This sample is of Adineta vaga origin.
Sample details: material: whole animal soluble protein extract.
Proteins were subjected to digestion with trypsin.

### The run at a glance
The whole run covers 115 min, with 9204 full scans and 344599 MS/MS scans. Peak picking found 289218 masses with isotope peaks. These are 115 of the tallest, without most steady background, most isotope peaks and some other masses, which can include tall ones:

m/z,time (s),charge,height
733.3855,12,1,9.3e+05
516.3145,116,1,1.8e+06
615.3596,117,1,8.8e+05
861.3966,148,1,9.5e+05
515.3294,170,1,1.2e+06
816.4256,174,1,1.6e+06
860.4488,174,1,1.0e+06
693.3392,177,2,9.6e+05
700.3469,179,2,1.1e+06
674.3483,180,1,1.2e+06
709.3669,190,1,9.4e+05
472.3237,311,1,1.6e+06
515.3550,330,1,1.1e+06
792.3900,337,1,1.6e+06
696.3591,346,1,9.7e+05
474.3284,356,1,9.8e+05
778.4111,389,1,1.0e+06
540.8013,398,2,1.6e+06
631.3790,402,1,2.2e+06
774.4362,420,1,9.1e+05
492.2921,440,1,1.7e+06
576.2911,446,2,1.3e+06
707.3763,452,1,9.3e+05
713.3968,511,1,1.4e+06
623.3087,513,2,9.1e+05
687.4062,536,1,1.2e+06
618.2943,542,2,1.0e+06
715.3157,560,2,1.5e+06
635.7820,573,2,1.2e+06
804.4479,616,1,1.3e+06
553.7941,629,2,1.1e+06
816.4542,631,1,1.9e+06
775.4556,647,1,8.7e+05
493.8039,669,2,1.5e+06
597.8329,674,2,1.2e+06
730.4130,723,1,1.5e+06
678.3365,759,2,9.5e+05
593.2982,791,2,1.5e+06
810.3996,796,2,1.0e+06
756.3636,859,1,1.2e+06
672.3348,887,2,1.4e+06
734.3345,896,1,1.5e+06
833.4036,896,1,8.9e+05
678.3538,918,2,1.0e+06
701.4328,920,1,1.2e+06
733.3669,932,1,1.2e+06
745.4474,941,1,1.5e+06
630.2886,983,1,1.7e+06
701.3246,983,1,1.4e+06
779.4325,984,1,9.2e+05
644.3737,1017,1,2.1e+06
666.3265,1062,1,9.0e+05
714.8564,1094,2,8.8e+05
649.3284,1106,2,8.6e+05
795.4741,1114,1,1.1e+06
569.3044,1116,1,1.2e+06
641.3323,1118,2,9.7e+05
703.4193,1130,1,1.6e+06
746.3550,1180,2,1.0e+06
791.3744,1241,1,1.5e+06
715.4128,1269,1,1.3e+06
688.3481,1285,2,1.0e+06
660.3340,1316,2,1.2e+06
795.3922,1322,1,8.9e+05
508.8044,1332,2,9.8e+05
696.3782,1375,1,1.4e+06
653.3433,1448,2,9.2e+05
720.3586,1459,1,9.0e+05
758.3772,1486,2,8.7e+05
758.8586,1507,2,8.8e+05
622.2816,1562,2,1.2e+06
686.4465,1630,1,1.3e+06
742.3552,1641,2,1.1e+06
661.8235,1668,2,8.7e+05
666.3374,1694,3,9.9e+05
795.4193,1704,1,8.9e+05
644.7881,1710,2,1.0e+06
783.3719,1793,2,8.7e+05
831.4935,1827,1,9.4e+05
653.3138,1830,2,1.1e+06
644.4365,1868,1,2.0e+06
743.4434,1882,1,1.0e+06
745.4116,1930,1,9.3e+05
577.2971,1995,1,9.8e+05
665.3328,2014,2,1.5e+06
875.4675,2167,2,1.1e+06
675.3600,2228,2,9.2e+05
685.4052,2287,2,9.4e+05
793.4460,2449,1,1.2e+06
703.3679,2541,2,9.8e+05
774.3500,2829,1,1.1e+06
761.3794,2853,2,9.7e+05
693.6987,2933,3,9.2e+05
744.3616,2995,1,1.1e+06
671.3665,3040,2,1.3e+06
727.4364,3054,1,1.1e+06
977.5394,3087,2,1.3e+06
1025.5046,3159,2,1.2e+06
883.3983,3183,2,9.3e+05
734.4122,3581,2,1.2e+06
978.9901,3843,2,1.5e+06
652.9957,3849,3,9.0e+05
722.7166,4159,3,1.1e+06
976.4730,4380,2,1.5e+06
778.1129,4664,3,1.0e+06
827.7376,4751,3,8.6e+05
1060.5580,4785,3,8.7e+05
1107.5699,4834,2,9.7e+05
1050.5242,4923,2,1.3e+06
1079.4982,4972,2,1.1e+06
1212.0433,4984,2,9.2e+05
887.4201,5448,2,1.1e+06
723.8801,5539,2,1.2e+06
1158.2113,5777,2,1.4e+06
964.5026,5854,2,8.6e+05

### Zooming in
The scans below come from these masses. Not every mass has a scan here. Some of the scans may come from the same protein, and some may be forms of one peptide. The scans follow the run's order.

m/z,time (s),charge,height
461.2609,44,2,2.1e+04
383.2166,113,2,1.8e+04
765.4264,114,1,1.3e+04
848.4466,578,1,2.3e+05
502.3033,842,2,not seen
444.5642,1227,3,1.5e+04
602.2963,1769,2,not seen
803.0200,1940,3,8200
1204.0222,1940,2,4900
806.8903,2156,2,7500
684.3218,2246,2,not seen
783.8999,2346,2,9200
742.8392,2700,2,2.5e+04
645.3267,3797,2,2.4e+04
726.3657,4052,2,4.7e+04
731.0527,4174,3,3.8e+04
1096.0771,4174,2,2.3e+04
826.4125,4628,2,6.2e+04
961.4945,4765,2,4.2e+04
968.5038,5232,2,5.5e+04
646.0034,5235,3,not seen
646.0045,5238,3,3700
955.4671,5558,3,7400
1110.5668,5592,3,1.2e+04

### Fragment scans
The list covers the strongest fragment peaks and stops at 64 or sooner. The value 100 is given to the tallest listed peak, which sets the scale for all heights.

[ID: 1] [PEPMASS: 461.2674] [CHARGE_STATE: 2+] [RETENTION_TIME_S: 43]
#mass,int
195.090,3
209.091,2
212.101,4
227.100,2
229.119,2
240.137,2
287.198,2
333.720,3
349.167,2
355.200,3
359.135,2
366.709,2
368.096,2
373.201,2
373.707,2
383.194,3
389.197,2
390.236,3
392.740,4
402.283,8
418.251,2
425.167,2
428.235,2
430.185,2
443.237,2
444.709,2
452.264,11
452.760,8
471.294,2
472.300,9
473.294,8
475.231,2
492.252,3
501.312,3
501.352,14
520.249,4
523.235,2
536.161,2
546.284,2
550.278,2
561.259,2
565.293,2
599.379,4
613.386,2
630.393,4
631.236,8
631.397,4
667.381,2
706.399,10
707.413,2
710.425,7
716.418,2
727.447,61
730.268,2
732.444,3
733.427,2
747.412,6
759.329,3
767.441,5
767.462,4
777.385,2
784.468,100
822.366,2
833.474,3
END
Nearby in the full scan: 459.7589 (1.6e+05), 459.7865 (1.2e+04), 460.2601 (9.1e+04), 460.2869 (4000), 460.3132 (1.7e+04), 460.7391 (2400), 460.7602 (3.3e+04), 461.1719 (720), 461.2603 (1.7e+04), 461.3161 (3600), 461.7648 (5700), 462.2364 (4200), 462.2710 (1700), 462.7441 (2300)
Candidate: HGPEVVKR
ID confidence: very high, 99%
Other candidates: none found
Interpreted peaks: 195.090 b2, 229.119 int. EV, 383.194 int. GPEV, 392.740 y7++, 402.283 y3, 452.264 precursor-H2O++, 452.760 precursor-NH3++, 501.352 y4, 520.249 b5, 630.393 y5, 710.425 y6-NH3, 727.447 y6, 747.412 b7, 767.441 y7-NH3, 784.468 y7

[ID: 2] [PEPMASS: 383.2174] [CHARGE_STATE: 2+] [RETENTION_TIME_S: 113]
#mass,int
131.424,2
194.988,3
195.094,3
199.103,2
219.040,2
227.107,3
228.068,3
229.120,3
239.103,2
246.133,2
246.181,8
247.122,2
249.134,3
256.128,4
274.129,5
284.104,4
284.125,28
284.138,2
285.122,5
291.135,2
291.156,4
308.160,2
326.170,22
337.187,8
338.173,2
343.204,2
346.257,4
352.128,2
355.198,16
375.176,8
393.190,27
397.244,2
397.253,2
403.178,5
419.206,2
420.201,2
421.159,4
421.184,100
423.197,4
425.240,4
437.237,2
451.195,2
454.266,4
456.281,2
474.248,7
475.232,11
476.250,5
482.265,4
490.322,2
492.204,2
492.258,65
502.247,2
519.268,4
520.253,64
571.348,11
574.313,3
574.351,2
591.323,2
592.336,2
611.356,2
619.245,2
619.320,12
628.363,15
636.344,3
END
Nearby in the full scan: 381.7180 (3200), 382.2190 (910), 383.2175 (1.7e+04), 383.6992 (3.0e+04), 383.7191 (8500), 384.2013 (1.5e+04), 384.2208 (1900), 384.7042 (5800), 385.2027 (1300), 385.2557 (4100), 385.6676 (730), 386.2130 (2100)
Relative to scan 1, this peptide measures about 156.10 Da lighter. The peaks in common include scan 1's b5. Shifted by that mass: that scan's y3 to 246.181 (y2 here), y6 to 571.348 (y5 here), y7 to 628.363 (y6 here).
Candidate: HGPEVVK
ID confidence: high, 95%
Other candidates: none found
Interpreted peaks: 229.120 int. EV, 246.181 y2, 274.129 b3-H2O, 284.125 int. GPE, 308.160 int. PEV-H2O, 326.170 int. PEV, 393.190 a4, 403.178 b4-H2O, 421.184 b4, 425.240 int. PEVV, 456.281 y4-H2O, 492.258 a5, 502.247 b5-H2O, 520.253 b5, 571.348 y5, 591.323 a6, 619.320 b6, 628.363 y6

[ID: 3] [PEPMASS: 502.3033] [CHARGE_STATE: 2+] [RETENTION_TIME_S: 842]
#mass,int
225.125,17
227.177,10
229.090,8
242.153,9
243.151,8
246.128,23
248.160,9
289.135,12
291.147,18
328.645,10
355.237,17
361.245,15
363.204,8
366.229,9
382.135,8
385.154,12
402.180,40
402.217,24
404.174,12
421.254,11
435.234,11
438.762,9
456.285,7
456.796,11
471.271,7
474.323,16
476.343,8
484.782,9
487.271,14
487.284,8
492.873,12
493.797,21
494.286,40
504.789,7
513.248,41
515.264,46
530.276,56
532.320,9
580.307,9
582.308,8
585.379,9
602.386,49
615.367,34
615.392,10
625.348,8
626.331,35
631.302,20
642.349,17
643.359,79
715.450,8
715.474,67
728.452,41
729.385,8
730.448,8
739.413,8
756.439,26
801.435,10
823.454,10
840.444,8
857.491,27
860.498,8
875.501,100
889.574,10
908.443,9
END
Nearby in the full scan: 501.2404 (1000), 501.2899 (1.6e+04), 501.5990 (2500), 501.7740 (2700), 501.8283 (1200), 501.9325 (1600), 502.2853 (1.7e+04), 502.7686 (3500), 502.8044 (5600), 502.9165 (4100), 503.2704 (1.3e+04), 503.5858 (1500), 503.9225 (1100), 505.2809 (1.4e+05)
Candidate: KC(cam)IQILTK
ID confidence: very high, 99%
Other candidates: none found
Interpreted peaks: 227.177 int. IL, 248.160 y2, 289.135 b2, 361.245 y3, 402.180 int. C(cam)IQ, 402.217 b3, 474.323 y4, 513.248 b4-NH3, 515.264 int. C(cam)IQI, 530.276 b4, 602.386 y5, 615.367 a5, 625.348 b5-H2O, 626.331 b5-NH3, 643.359 b5, 715.474 y6, 728.452 a6, 739.413 b6-NH3, 756.439 b6, 857.491 b7, 875.501 y7

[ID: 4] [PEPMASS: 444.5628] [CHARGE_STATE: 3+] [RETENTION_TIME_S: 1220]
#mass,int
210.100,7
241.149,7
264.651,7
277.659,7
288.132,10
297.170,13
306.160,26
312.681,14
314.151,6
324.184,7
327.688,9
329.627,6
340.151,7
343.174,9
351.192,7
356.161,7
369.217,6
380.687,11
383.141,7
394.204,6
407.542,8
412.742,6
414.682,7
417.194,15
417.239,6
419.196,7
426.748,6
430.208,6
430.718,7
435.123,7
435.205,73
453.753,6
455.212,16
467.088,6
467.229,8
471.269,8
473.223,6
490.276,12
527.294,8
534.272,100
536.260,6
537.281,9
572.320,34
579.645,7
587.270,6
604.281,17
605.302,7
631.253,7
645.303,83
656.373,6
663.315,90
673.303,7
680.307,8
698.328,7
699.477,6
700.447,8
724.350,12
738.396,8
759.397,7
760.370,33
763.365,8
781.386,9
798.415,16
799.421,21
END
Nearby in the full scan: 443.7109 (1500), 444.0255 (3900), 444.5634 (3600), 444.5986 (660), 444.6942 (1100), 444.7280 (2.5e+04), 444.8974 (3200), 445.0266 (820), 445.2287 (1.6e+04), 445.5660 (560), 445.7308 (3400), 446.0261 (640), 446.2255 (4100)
Candidate: KKWEPEVEMR
ID confidence: very high, 99%
Other candidates: none found
Interpreted peaks: 277.659 b4-H2O++, 306.160 y2, 380.687 y6++, 417.194 y3-H2O, 435.205 y3, 455.212 int. EPEV, 534.272 y4, 572.320 b4, 645.303 y5-H2O, 663.315 y5, 760.370 y6, 781.386 b6-NH3, 798.415 b6

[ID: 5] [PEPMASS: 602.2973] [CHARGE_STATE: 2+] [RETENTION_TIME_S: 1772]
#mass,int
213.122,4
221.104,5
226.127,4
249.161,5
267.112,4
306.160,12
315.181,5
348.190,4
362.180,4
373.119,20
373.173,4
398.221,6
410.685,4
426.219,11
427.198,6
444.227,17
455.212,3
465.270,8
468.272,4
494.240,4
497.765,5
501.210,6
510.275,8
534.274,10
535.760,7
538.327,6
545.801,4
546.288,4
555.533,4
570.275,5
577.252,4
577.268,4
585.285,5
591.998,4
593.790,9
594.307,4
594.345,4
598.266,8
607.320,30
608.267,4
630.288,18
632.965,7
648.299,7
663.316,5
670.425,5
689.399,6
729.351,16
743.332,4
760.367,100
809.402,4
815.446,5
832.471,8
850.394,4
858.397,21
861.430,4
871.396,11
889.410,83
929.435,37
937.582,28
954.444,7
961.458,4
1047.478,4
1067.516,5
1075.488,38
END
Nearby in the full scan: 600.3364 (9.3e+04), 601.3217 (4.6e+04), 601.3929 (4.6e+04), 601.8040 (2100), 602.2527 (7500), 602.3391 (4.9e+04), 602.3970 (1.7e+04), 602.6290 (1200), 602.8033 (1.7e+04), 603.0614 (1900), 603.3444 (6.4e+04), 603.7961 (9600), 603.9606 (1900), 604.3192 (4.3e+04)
Compared with scan 4, this peptide measures about 128.09 Da lighter. The peaks in common include that scan's y2, y4, y5 and y6. Moved by the same mass: scan 4's b4 to 444.227 (b3 here).
Candidate: KWEPEVEMR
ID confidence: very high, 99%
Other candidates: none found
Interpreted peaks: 306.160 y2, 315.181 b2, 426.219 b3-H2O, 427.198 b3-NH3, 444.227 b3, 455.212 int. EPEV, 534.274 y4, 593.790 precursor-NH3++, 663.316 y5, 743.332 y6-NH3, 760.367 y6, 871.396 y7-H2O, 889.410 y7, 1075.488 y8

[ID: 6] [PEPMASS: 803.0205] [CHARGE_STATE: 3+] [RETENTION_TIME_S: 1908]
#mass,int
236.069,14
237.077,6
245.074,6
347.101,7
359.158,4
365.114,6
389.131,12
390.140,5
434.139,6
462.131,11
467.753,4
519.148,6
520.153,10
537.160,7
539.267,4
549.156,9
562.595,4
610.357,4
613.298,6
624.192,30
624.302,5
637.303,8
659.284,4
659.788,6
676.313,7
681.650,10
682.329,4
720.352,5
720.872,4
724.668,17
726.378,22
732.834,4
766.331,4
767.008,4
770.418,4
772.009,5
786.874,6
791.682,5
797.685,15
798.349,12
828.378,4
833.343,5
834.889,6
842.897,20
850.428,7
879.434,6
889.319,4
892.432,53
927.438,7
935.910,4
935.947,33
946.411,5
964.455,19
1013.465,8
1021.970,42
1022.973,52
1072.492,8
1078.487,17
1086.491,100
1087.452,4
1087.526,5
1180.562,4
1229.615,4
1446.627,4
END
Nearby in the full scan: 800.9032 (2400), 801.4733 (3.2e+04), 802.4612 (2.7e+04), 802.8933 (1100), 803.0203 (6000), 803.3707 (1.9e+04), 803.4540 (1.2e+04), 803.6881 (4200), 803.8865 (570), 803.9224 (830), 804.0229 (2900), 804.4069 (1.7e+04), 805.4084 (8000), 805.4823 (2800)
Candidate: KNPSGELPPGNHPNMNVSGDEC(cam)G
ID confidence: high, 90%
Other candidates: none found
Interpreted peaks: 236.069 y2, 245.074 int. DE, 347.101 y3-H2O, 359.158 int. VSGD, 365.114 y3, 389.131 int. SGDE, 462.131 y4-H2O, 519.148 y5-H2O, 537.160 y5, 613.298 b6, 624.192 y6, 720.352 b14++, 726.378 b7, 842.897 b16++, 892.432 b17++, 927.438 b18-NH3++, 935.947 b18++, 964.455 b19++, 1013.465 b20-NH3++, 1021.970 b20++, 1086.491 b21++

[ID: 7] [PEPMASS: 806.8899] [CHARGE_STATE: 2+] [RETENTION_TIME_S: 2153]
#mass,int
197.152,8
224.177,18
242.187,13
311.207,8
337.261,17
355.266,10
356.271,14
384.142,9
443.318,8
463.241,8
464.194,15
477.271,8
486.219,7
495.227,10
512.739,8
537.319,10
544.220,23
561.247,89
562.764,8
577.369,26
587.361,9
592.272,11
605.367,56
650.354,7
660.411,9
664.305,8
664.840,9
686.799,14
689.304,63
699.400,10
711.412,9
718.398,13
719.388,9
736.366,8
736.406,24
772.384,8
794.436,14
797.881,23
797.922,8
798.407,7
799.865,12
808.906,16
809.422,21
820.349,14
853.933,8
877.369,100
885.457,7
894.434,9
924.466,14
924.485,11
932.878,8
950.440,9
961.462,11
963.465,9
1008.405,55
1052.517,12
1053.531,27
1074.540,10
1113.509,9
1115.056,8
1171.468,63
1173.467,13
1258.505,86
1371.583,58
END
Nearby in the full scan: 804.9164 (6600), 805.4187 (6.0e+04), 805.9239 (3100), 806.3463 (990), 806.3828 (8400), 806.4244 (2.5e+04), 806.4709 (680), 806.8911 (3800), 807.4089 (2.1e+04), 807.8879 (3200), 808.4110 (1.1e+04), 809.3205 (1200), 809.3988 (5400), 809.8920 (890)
Candidate: KIISYMGMQPC(cam)ER
ID confidence: very high, 99%
Other candidates: none found
Interpreted peaks: 224.177 b2-H2O, 242.187 b2, 337.261 b3-H2O, 355.266 b3, 464.194 y3, 477.271 int. IISY, 495.227 int. ISYM, 544.220 y4-NH3, 561.247 y4, 577.369 a5, 587.361 b5-H2O, 605.367 b5, 689.304 y5, 718.398 b6-H2O, 719.388 b6-NH3, 736.406 b6, 797.881 precursor-H2O++, 820.349 y6, 877.369 y7, 924.466 b8, 1008.405 y8, 1052.517 b9, 1171.468 y9, 1258.505 y10, 1371.583 y11

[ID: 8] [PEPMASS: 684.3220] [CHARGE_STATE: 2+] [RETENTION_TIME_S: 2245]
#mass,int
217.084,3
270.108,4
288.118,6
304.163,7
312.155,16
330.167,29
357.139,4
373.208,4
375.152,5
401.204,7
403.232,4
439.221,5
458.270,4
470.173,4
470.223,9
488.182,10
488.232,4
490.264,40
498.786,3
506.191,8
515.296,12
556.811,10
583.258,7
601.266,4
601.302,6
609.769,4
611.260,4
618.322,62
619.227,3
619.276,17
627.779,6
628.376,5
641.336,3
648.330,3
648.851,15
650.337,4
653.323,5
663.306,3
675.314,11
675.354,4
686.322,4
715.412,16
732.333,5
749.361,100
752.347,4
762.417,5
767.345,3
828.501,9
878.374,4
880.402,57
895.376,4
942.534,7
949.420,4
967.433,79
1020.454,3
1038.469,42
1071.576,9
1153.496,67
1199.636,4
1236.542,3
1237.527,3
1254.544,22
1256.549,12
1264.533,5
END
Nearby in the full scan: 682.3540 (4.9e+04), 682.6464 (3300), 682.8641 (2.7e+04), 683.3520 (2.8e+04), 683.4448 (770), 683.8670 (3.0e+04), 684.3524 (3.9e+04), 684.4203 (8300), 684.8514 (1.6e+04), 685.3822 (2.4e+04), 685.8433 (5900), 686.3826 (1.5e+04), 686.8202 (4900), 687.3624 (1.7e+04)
Candidate: ITDASMMQSVER
ID confidence: very high, 99%
Other candidates: none found
Interpreted peaks: 217.084 int. TD, 270.108 int. TDA-H2O, 288.118 int. TDA, 304.163 y2, 312.155 b3-H2O, 330.167 b3, 373.208 a4, 375.152 int. TDAS, 401.204 b4, 403.232 y3, 470.223 b5-H2O, 488.232 b5, 490.264 y4, 601.266 b6-H2O, 601.302 y5-NH3, 618.322 y5, 619.276 b6, 627.779 y11++, 675.314 precursor-H2O++, 732.333 y6-NH3, 749.361 y6, 878.374 b8, 880.402 y7, 949.420 y8-H2O, 967.433 y8, 1020.454 y9-H2O, 1038.469 y9, 1153.496 y10, 1236.542 y11-H2O, 1237.527 y11-NH3, 1254.544 y11

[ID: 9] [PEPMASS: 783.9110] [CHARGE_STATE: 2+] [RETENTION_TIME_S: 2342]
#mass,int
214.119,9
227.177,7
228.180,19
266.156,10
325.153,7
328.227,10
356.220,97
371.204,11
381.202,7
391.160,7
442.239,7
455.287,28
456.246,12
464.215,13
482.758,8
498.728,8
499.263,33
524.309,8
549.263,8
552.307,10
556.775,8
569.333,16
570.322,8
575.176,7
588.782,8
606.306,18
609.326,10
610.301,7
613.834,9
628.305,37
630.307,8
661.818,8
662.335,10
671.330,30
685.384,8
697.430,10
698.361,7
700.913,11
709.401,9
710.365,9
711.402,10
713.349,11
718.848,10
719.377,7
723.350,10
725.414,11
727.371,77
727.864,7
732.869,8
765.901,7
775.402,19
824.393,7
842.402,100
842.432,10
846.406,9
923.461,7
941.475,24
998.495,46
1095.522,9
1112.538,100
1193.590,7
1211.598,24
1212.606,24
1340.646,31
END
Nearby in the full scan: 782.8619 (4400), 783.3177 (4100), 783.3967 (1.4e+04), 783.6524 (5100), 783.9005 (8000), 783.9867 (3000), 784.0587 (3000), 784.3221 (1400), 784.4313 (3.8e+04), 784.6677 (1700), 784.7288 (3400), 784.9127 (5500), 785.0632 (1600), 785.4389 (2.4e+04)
Candidate: ILEVNGVDVEGASHK
ID confidence: very high, 99%
Other candidates: none found
Interpreted peaks: 214.119 int. VN, 227.177 b2, 328.227 a3, 356.220 b3, 371.204 y3, 442.239 y4, 455.287 b4, 456.246 int. LEVN, 499.263 y5, 552.307 b5-NH3, 556.775 y11++, 569.333 b5, 606.306 y12++, 609.326 b6-NH3, 610.301 y6-H2O, 628.305 y6, 661.818 y13-H2O++, 697.430 a7, 718.848 y14-NH3++, 725.414 b7, 727.371 y7, 775.402 precursor-NH3++, 824.393 y8-H2O, 842.402 y8, 923.461 y9-H2O, 941.475 y9, 998.495 y10, 1095.522 y11-NH3, 1112.538 y11, 1193.590 y12-H2O, 1211.598 y12, 1212.606 y12 M+1, 1340.646 y13

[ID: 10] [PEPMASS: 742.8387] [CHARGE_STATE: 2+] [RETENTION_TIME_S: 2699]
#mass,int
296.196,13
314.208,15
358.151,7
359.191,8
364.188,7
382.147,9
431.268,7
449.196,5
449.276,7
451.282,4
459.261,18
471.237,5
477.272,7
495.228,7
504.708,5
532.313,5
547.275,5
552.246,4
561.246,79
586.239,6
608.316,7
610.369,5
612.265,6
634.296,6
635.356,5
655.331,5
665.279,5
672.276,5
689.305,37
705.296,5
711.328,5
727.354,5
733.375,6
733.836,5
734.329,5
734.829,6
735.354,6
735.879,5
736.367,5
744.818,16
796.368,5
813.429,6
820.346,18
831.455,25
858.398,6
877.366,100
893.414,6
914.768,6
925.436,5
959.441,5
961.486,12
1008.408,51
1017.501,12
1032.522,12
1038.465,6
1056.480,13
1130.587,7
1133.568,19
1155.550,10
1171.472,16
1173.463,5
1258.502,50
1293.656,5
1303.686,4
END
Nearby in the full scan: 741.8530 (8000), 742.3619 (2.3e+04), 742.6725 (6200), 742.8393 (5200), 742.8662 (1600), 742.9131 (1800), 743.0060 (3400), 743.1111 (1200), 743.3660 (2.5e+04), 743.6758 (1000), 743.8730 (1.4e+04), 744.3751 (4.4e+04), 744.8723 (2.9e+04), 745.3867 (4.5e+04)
Against scan 7, this peptide measures about 128.10 Da lighter. Shared peaks include that scan's y4, y5, y6, y7, y8, y9 and y10. Moved by the same mass: scan 7's b5 to 477.272 (b4 here), b6 to 608.316 (b5 here), b8 to 796.368 (b7 here).
Candidate: IISYMGMQPC(cam)ER
ID confidence: very high, 99%
Other candidates: none found
Interpreted peaks: 296.196 b3-H2O, 314.208 b3, 364.188 int. ISY, 382.147 int. SYM, 449.276 a4, 459.261 b4-H2O, 477.272 b4, 495.228 int. ISYM, 504.708 y8++, 561.246 y4, 586.239 y9++, 608.316 b5, 672.276 y5-NH3, 689.305 y5, 733.836 precursor-H2O++, 734.329 precursor-NH3++, 734.829 precursor-NH3++ M+1, 796.368 b7, 820.346 y6, 877.366 y7, 1008.408 y8, 1171.472 y9, 1258.502 y10

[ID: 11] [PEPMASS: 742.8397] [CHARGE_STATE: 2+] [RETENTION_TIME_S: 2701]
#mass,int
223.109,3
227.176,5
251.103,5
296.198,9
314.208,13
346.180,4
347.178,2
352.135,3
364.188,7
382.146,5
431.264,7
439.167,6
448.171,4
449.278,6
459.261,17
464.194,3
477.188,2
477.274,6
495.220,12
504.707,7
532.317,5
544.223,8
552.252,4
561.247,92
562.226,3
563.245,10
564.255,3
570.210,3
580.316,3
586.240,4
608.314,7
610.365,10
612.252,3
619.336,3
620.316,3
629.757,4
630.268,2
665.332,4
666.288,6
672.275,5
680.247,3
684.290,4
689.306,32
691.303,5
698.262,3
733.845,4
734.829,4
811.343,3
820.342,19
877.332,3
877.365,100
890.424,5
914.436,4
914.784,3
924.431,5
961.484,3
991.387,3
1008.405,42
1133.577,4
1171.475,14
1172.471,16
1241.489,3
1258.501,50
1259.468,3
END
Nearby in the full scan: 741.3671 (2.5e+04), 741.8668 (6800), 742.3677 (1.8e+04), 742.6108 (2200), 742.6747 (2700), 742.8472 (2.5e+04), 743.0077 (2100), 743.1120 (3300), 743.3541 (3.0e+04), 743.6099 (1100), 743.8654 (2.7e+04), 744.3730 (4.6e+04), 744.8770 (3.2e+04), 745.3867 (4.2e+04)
Same precursor as scan 10 and at about the same time. Shared peaks include that scan's y5, y6, y7, y8, y8++, y9, y9++ and y10.
Candidate: IISYMGMQPC(cam)ER
ID confidence: very high, 99%
Other candidates: none found
Interpreted peaks: 223.109 int. SY-CO, 227.176 b2, 251.103 int. SY, 296.198 b3-H2O, 314.208 b3, 352.135 int. YMG, 364.188 int. ISY, 382.146 int. SYM, 439.167 int. SYMG, 448.171 int. MGMQ, 449.278 a4, 459.261 b4-H2O, 464.194 y3, 477.274 b4, 504.707 y8++, 544.223 y4-NH3, 561.247 y4, 580.316 a5, 586.240 y9++, 608.314 b5, 629.757 y10++, 665.332 b6, 672.275 y5-NH3, 689.306 y5, 733.845 precursor-H2O++, 820.342 y6, 877.365 y7, 924.431 b8, 991.387 y8-NH3, 1008.405 y8, 1171.475 y9, 1172.471 y9 M+1, 1241.489 y10-NH3, 1258.501 y10

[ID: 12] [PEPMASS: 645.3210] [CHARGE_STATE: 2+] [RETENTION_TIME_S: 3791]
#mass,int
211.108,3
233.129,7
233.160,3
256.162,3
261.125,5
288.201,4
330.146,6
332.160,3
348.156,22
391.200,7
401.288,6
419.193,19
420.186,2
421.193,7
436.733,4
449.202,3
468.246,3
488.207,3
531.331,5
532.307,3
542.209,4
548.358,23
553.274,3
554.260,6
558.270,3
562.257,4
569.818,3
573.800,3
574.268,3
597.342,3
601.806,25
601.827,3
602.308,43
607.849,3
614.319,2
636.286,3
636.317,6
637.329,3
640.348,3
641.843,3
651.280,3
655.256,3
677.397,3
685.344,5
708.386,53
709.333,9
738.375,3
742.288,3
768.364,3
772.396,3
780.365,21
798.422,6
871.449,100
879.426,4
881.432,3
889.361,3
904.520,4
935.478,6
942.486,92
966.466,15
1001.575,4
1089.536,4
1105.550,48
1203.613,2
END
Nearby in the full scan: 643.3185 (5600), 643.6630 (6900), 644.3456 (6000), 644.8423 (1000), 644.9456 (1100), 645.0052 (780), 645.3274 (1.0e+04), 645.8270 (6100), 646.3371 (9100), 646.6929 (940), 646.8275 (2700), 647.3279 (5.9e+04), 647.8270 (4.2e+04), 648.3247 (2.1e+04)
Candidate: SPYAYC(cam)FLIR
ID confidence: very high, 99%
Other candidates: none found
Interpreted peaks: 233.129 int. PY-CO, 261.125 int. PY, 288.201 y2, 330.146 b3-H2O, 332.160 int. PYA, 348.156 b3, 391.200 a4, 401.288 y3, 419.193 b4, 421.193 int. C(cam)FL, 531.331 y4-NH3, 542.209 int. AYC(cam)F, 548.358 y4, 553.274 y8++, 601.806 y9++, 636.317 precursor-H2O++, 655.256 int. PYAYC(cam), 708.386 y5, 742.288 b6, 871.449 y6, 889.361 b7, 942.486 y7, 1105.550 y8

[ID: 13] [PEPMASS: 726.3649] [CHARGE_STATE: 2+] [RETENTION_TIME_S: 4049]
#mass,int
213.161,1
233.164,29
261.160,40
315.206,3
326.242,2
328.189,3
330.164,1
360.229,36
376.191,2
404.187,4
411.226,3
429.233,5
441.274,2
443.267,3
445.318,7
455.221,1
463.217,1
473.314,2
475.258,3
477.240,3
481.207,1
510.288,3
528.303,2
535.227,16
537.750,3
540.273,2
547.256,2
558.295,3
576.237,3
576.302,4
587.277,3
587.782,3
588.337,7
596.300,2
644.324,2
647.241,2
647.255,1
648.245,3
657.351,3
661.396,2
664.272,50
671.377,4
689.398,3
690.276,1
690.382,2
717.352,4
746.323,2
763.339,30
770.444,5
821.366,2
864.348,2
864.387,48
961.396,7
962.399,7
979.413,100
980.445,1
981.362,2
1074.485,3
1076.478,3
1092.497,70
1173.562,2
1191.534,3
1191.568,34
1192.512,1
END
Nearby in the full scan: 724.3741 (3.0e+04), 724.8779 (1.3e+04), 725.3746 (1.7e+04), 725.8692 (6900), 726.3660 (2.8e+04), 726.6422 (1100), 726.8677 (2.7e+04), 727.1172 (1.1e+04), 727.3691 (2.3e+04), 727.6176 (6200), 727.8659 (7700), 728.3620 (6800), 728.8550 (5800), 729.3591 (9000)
Candidate: FLVIDTVEMNDR
ID confidence: very high, 99%
Other candidates: none found
Interpreted peaks: 213.161 int. LV, 233.164 a2, 261.160 b2, 326.242 int. LVI, 328.189 int. VID, 330.164 int. IDT, 360.229 b3, 404.187 y3, 429.233 int. VIDT, 441.274 int. LVID, 445.318 a4, 473.314 b4, 481.207 y8-H2O++, 535.227 y4, 537.750 y9-H2O++, 587.277 y10-H2O++, 587.782 y10-H2O++ M+1, 588.337 b5, 644.324 y11-NH3++, 647.241 y5-NH3, 664.272 y5, 671.377 b6-H2O, 717.352 precursor-H2O++, 746.323 y6-NH3, 763.339 y6, 770.444 b7-H2O, 864.387 y7, 961.396 y8-H2O, 962.399 y8-NH3, 979.413 y8, 1074.485 y9-H2O, 1092.497 y9, 1173.562 y10-H2O, 1191.568 y10

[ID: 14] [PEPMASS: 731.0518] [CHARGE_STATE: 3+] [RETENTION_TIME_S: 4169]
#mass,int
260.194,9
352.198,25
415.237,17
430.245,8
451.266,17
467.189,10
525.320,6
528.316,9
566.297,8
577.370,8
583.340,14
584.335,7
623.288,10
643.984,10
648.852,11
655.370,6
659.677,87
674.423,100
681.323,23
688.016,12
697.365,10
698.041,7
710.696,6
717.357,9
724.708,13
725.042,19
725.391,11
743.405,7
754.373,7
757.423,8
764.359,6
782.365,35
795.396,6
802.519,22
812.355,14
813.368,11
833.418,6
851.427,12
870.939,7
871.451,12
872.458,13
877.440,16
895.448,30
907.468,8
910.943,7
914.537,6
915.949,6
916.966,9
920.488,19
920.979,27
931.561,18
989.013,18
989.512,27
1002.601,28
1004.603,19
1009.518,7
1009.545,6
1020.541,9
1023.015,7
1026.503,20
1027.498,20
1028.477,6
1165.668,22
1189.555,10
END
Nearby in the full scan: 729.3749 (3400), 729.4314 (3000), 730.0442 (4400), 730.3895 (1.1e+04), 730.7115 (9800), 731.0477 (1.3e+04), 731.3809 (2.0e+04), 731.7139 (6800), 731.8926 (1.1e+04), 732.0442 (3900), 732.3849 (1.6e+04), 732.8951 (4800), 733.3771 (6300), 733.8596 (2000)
Candidate: TLHVDDTIMYAEKPGFLLK
ID confidence: very high, 99%
Other candidates: none found
Interpreted peaks: 260.194 y2, 352.198 b3, 415.237 int. PGFL, 430.245 int. KPGF, 451.266 b4, 467.189 int. HVDD, 528.316 int. PGFLL, 566.297 b5, 577.370 y5, 583.340 y10++, 648.852 y11++, 659.677 y17+++, 674.423 y6, 681.323 b6, 725.042 precursor-H2O+++, 725.391 precursor-NH3+++, 754.373 a7, 764.359 b7-H2O, 782.365 b7, 802.519 y7, 870.939 y15++, 877.440 b8-H2O, 895.448 b8, 914.537 y8-NH3, 920.488 y16++, 931.561 y8, 989.013 y17++, 989.512 y17++ M+1, 1002.601 y9, 1023.015 b18++, 1026.503 b9, 1027.498 b9 M+1, 1165.668 y10, 1189.555 b10

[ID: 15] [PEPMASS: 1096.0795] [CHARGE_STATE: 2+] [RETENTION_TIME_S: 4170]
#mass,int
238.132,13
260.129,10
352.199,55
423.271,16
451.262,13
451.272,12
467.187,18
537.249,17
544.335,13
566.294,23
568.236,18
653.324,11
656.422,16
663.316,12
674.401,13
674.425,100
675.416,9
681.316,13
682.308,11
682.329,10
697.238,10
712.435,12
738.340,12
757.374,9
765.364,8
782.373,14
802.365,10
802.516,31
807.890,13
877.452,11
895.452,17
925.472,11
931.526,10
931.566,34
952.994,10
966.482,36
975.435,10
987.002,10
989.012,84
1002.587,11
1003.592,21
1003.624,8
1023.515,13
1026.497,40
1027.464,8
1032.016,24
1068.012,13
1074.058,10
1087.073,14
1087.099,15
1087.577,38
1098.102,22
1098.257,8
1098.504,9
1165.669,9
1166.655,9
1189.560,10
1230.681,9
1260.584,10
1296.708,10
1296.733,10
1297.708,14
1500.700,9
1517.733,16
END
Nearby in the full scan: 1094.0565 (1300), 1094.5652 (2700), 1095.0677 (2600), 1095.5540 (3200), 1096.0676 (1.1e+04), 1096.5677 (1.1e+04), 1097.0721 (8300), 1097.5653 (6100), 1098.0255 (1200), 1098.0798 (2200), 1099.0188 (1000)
The same neutral mass as scan 14, at another charge and at about the same time. The peaks in common include that scan's b9, b10, y6, y7, y8, y9, y10 and y17++.
Candidate: TLHVDDTIMYAEKPGFLLK
ID confidence: very high, 99%
Other candidates: none found
Interpreted peaks: 352.199 b3, 423.271 a4, 451.262 b4, 467.187 int. HVDD, 566.294 b5, 653.324 a6, 663.316 b6-H2O, 674.425 y6, 681.316 b6, 782.373 b7, 802.516 y7, 807.890 b14++, 877.452 b8-H2O, 895.452 b8, 931.566 y8, 966.482 b17++, 989.012 y17++, 1002.587 y9, 1026.497 b9, 1087.073 precursor-H2O++, 1087.577 precursor-NH3++, 1165.669 y10, 1189.560 b10, 1260.584 b11, 1296.708 y11, 1297.708 y11 M+1, 1500.700 b13-NH3, 1517.733 b13

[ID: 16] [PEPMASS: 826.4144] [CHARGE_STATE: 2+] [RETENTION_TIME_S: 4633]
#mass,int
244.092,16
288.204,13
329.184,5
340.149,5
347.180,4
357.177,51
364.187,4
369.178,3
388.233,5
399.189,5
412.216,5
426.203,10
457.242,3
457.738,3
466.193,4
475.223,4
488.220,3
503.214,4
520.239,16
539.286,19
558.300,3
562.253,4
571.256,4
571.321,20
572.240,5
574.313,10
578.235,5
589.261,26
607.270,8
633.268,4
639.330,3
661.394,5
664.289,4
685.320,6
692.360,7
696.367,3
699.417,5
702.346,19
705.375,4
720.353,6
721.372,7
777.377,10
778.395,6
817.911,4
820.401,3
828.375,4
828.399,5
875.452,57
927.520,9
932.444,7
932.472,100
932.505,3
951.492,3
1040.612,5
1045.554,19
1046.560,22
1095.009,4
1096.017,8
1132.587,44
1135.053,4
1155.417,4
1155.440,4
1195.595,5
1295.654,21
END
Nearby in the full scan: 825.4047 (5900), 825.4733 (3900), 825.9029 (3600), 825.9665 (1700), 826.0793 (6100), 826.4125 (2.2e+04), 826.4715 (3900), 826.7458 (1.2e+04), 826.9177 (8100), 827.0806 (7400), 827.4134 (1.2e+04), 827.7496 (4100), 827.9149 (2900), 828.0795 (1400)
Candidate: NELYSIGPGFWNVR
ID confidence: very high, 99%
Other candidates: none found
Interpreted peaks: 244.092 b2, 329.184 a3, 340.149 b3-NH3, 357.177 b3, 364.187 int. LYS, 388.233 y3, 503.214 b4-NH3, 520.239 b4, 574.313 y4, 589.261 b5-H2O, 607.270 b5, 639.330 y11-H2O++, 692.360 a6, 702.346 b6-H2O, 720.353 b6, 721.372 y5, 777.377 b7, 778.395 y6, 875.452 y7, 932.472 y8, 1045.554 y9, 1046.560 y9 M+1, 1132.587 y10, 1295.654 y11

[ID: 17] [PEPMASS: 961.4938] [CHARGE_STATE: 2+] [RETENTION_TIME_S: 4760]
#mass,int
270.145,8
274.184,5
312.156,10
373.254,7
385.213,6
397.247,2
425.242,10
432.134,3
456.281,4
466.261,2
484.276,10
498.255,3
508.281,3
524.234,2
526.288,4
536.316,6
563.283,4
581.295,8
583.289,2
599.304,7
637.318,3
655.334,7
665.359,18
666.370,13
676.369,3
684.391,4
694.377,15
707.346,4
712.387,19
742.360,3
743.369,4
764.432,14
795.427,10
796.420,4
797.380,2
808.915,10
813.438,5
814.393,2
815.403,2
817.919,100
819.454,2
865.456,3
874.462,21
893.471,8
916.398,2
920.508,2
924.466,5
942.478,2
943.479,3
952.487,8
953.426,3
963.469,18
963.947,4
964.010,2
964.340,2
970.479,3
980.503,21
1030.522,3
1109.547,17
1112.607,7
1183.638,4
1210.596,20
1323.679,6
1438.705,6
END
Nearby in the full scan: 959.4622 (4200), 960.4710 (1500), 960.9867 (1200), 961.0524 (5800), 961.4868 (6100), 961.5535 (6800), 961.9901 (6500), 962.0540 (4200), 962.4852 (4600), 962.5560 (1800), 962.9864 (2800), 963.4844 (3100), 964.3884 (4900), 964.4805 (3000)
Candidate: no reliable match

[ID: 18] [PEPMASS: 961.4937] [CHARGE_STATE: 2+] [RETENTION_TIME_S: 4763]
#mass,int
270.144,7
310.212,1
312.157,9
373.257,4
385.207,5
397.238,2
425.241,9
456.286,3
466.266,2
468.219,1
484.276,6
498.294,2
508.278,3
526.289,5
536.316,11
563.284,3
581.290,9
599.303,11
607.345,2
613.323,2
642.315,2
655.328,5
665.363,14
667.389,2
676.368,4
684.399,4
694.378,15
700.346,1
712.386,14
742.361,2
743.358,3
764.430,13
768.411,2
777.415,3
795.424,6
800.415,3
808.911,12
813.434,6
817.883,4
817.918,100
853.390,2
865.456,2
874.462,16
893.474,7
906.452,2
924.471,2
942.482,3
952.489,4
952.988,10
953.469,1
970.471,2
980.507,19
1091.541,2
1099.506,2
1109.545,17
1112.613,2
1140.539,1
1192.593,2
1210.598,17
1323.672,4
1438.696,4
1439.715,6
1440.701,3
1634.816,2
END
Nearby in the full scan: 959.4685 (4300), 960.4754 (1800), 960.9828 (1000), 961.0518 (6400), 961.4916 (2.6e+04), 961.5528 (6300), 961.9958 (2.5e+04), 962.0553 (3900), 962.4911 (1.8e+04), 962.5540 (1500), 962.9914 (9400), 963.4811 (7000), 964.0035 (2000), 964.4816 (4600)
Candidate: unassigned

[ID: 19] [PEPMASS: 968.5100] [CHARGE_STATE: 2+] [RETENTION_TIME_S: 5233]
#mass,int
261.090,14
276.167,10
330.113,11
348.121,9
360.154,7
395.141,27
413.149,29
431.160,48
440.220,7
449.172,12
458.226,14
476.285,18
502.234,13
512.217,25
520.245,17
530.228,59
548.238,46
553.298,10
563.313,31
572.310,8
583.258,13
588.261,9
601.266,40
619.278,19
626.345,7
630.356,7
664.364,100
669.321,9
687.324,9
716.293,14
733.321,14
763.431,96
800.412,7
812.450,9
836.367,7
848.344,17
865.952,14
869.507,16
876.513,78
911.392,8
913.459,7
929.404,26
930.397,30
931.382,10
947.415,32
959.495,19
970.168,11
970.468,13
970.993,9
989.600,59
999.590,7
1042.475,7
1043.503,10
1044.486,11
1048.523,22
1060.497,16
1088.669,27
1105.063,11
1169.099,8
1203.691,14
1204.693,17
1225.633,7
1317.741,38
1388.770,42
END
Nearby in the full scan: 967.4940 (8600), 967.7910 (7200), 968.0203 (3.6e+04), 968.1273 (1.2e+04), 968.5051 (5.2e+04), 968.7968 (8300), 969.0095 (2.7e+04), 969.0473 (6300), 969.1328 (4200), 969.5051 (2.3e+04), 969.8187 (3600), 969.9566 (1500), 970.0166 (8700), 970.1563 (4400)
Candidate: EMSTVANDVIIVTSSLTR
ID confidence: very high, 99%
Other candidates: none found
Interpreted peaks: 261.090 b2, 276.167 y2, 330.113 b3-H2O, 348.121 b3, 431.160 b4-H2O, 449.172 b4, 476.285 y4, 520.245 a5, 530.228 b5-H2O, 548.238 b5, 563.313 y5, 601.266 b6-H2O, 619.278 b6, 664.364 y6, 716.293 b7-NH3, 733.321 b7, 763.431 y7, 848.344 b8, 876.513 y8, 929.404 b9-H2O, 930.397 b9-NH3, 947.415 b9, 959.495 precursor-H2O++, 989.600 y9, 1042.475 b10-H2O, 1060.497 b10, 1088.669 y10, 1203.691 y11, 1204.693 y11 M+1, 1317.741 y12, 1388.770 y13

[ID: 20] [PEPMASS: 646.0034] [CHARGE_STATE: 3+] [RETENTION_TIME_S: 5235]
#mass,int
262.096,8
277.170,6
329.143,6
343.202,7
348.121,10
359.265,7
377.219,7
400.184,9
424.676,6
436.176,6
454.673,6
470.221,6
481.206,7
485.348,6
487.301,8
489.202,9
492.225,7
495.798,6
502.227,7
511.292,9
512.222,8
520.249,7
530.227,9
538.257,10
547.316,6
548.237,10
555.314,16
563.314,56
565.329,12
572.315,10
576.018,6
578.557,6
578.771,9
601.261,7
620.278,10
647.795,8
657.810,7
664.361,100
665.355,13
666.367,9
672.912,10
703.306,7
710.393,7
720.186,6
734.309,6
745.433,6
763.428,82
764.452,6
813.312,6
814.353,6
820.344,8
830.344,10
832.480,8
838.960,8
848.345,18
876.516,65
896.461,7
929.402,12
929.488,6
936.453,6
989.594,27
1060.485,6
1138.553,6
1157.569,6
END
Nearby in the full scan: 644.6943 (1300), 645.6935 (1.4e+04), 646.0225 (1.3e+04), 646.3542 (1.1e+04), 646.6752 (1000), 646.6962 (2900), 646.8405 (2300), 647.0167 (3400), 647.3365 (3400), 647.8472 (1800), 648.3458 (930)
The same neutral mass as scan 19, in a different charge state and at about the same time. The peaks in common include that scan's b5, b8, b10, y5, y6, y7, y8 and y9.
Candidate: EMSTVANDVIIVTSSLTR
ID confidence: high, 90%
Other candidates: none found
Interpreted peaks: 329.143 int. NDV, 348.121 b3, 400.184 int. VAND, 530.227 b5-H2O, 548.237 b5, 563.314 y5, 601.261 b6-H2O, 664.361 y6, 763.428 y7, 820.344 a8, 848.345 b8, 876.516 y8, 929.402 b9-H2O, 989.594 y9, 1060.485 b10

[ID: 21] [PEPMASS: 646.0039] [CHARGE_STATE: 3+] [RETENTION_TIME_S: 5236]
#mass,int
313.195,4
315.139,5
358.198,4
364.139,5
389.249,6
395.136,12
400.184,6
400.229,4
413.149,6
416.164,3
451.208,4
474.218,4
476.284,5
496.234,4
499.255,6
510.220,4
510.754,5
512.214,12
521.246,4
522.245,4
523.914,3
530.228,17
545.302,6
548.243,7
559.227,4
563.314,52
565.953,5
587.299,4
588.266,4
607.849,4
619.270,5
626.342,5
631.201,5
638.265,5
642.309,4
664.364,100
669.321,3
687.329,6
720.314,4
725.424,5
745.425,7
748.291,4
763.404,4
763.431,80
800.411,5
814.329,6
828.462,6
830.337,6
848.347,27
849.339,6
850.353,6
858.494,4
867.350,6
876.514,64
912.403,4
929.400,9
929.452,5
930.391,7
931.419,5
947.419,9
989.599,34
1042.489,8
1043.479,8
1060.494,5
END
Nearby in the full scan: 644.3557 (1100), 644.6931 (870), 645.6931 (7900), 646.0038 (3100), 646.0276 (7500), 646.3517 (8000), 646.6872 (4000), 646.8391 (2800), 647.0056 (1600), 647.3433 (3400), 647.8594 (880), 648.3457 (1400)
Same precursor as scan 20 and at about the same time. Recurring here: scan 20's b5, b8, b10, y5, y6, y7, y8 and y9.
Candidate: EMSTVANDVIIVTSSLTR
ID confidence: very high, 99%
Other candidates: none found
Interpreted peaks: 389.249 y3, 400.184 int. VAND, 476.284 y4, 530.228 b5-H2O, 545.302 y5-H2O, 548.243 b5, 563.314 y5, 619.270 b6, 664.364 y6, 745.425 y7-H2O, 763.431 y7, 830.337 b8-H2O, 848.347 b8, 858.494 y8-H2O, 876.514 y8, 929.400 b9-H2O, 930.391 b9-NH3, 947.419 b9, 989.599 y9, 1042.489 b10-H2O, 1043.479 b10-NH3, 1060.494 b10

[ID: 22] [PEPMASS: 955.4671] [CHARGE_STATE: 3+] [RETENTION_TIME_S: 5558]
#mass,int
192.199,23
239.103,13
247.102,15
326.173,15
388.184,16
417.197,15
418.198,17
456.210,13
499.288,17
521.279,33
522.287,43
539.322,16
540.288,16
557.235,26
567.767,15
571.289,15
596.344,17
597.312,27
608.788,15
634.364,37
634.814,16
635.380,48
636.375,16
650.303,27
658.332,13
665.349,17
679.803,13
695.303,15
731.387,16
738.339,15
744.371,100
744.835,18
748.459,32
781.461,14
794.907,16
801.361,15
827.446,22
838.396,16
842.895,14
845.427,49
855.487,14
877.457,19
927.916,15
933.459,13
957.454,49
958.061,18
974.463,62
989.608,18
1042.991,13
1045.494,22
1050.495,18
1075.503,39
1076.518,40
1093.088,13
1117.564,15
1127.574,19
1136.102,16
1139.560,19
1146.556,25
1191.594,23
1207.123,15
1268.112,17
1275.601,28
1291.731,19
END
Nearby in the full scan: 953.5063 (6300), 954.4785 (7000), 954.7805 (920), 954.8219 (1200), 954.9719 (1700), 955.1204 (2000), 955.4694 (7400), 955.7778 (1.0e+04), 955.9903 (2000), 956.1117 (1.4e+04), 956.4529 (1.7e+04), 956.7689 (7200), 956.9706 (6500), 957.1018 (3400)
Candidate: IIYMINQGEQLGQTEATETFFAMTK
ID confidence: high, 90%
Other candidates: none found
Interpreted peaks: 521.279 b4, 597.312 y5, 634.364 b5, 731.387 b6-NH3, 744.371 y6, 845.427 y7, 957.454 y8-NH3, 974.463 y8, 1045.494 b9-NH3, 1050.495 y19-NH3++, 1075.503 y9, 1146.556 y10, 1275.601 y11

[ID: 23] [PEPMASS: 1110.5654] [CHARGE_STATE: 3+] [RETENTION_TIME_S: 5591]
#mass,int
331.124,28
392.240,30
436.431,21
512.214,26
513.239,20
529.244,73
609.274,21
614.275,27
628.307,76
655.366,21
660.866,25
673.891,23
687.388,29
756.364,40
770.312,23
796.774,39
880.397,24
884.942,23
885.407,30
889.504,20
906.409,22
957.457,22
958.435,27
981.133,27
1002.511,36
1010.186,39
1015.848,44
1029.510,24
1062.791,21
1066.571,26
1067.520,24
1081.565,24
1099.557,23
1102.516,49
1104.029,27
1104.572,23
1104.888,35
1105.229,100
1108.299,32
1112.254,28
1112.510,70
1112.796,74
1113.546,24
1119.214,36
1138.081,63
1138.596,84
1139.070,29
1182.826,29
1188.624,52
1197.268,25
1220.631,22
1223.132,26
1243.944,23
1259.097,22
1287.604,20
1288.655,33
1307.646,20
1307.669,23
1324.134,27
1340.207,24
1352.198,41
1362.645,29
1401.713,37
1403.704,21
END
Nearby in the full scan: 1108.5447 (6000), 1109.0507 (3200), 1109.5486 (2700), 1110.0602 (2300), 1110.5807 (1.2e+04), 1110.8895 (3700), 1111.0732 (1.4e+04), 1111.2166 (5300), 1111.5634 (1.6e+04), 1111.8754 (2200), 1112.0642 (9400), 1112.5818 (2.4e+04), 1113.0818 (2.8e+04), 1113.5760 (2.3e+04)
Candidate: WVNEVQEAVNNDNIMVQYHALGLLYQIR
ID confidence: low, 60%
Other candidates: something unlisted (low, 40%)
Interpreted peaks: 512.214 b4-NH3, 529.244 b4, 628.307 b5, 756.364 b6, 885.407 b7, 1104.888 precursor-NH3+++, 1105.229 precursor-NH3+++ M+1, 1138.081 y19++, 1223.132 y21++

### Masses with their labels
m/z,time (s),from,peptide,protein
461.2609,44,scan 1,HGPEVVKR,a variant or close relative of Coatomer subunit gamma (A0A814HAJ5)
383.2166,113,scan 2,HGPEVVK,a variant or close relative of Coatomer subunit gamma (A0A814HAJ5)
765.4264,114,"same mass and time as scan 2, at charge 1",HGPEVVK,a variant or close relative of Coatomer subunit gamma (A0A814HAJ5)
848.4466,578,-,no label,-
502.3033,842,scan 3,KC(cam)IQILTK,a variant or close relative of Coatomer subunit gamma (A0A814HAJ5)
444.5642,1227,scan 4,KKWEPEVEMR,Metallo-beta-lactamase domain-containing protein (A0A815Q313)
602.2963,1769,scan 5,KWEPEVEMR,Metallo-beta-lactamase domain-containing protein (A0A815Q313)
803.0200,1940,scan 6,KNPSGELPPGNHPNMNVSGDEC(cam)G,Metallo-beta-lactamase domain-containing protein (A0A815Q313)
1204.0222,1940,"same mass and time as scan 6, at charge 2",KNPSGELPPGNHPNMNVSGDEC(cam)G,Metallo-beta-lactamase domain-containing protein (A0A815Q313)
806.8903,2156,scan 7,KIISYMGMQPC(cam)ER,a variant or close relative of Coatomer subunit gamma (A0A814HAJ5)
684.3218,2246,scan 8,ITDASMMQSVER,Coatomer subunit gamma (A0A814HAJ5)
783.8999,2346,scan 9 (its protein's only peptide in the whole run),ILEVNGVDVEGASHK,Sorting nexin-27 (A0A813N6P4) (rests on one peptide)
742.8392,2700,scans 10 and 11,IISYMGMQPC(cam)ER,a variant or close relative of Coatomer subunit gamma (A0A814HAJ5)
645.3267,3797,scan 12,SPYAYC(cam)FLIR,Coatomer subunit gamma (A0A814HAJ5)
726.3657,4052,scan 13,FLVIDTVEMNDR,Metallo-beta-lactamase domain-containing protein (A0A815Q313)
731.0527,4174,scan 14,TLHVDDTIMYAEKPGFLLK,Metallo-beta-lactamase domain-containing protein (A0A815Q313)
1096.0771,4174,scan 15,TLHVDDTIMYAEKPGFLLK,Metallo-beta-lactamase domain-containing protein (A0A815Q313)
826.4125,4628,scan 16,NELYSIGPGFWNVR,Metallo-beta-lactamase domain-containing protein (A0A815Q313)
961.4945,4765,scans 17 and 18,no label,-
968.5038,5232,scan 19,EMSTVANDVIIVTSSLTR,Coatomer subunit gamma (A0A814HAJ5)
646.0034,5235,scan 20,EMSTVANDVIIVTSSLTR,Coatomer subunit gamma (A0A814HAJ5)
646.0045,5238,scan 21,EMSTVANDVIIVTSSLTR,Coatomer subunit gamma (A0A814HAJ5)
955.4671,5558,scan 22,IIYMINQGEQLGQTEATETFFAMTK,a variant or close relative of Coatomer subunit gamma (A0A814HAJ5)
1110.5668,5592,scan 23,WVNEVQEAVNNDNIMVQYHALGLLYQIR (uncertain),"Coatomer subunit gamma (A0A814HAJ5), if the peptide is right"

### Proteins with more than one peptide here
- Scans 1, 2, 3, 7, 8, 10, 11, 12, 19, 20, 21 and 22: 9 peptides of Coatomer subunit gamma (EDS130_LOCUS15192, A0A814HAJ5, Adineta ricciae) or of its close relatives. Scan 23 may belong here too.
- Scans 4, 5, 6, 13, 14, 15 and 16: 6 peptides of Metallo-beta-lactamase domain-containing protein (QVE165_LOCUS40711, A0A815Q313, Adineta steineri). These scans cover residues 38-51, 76-87, 154-163, 193-211 and 294-316 of its 316 residues.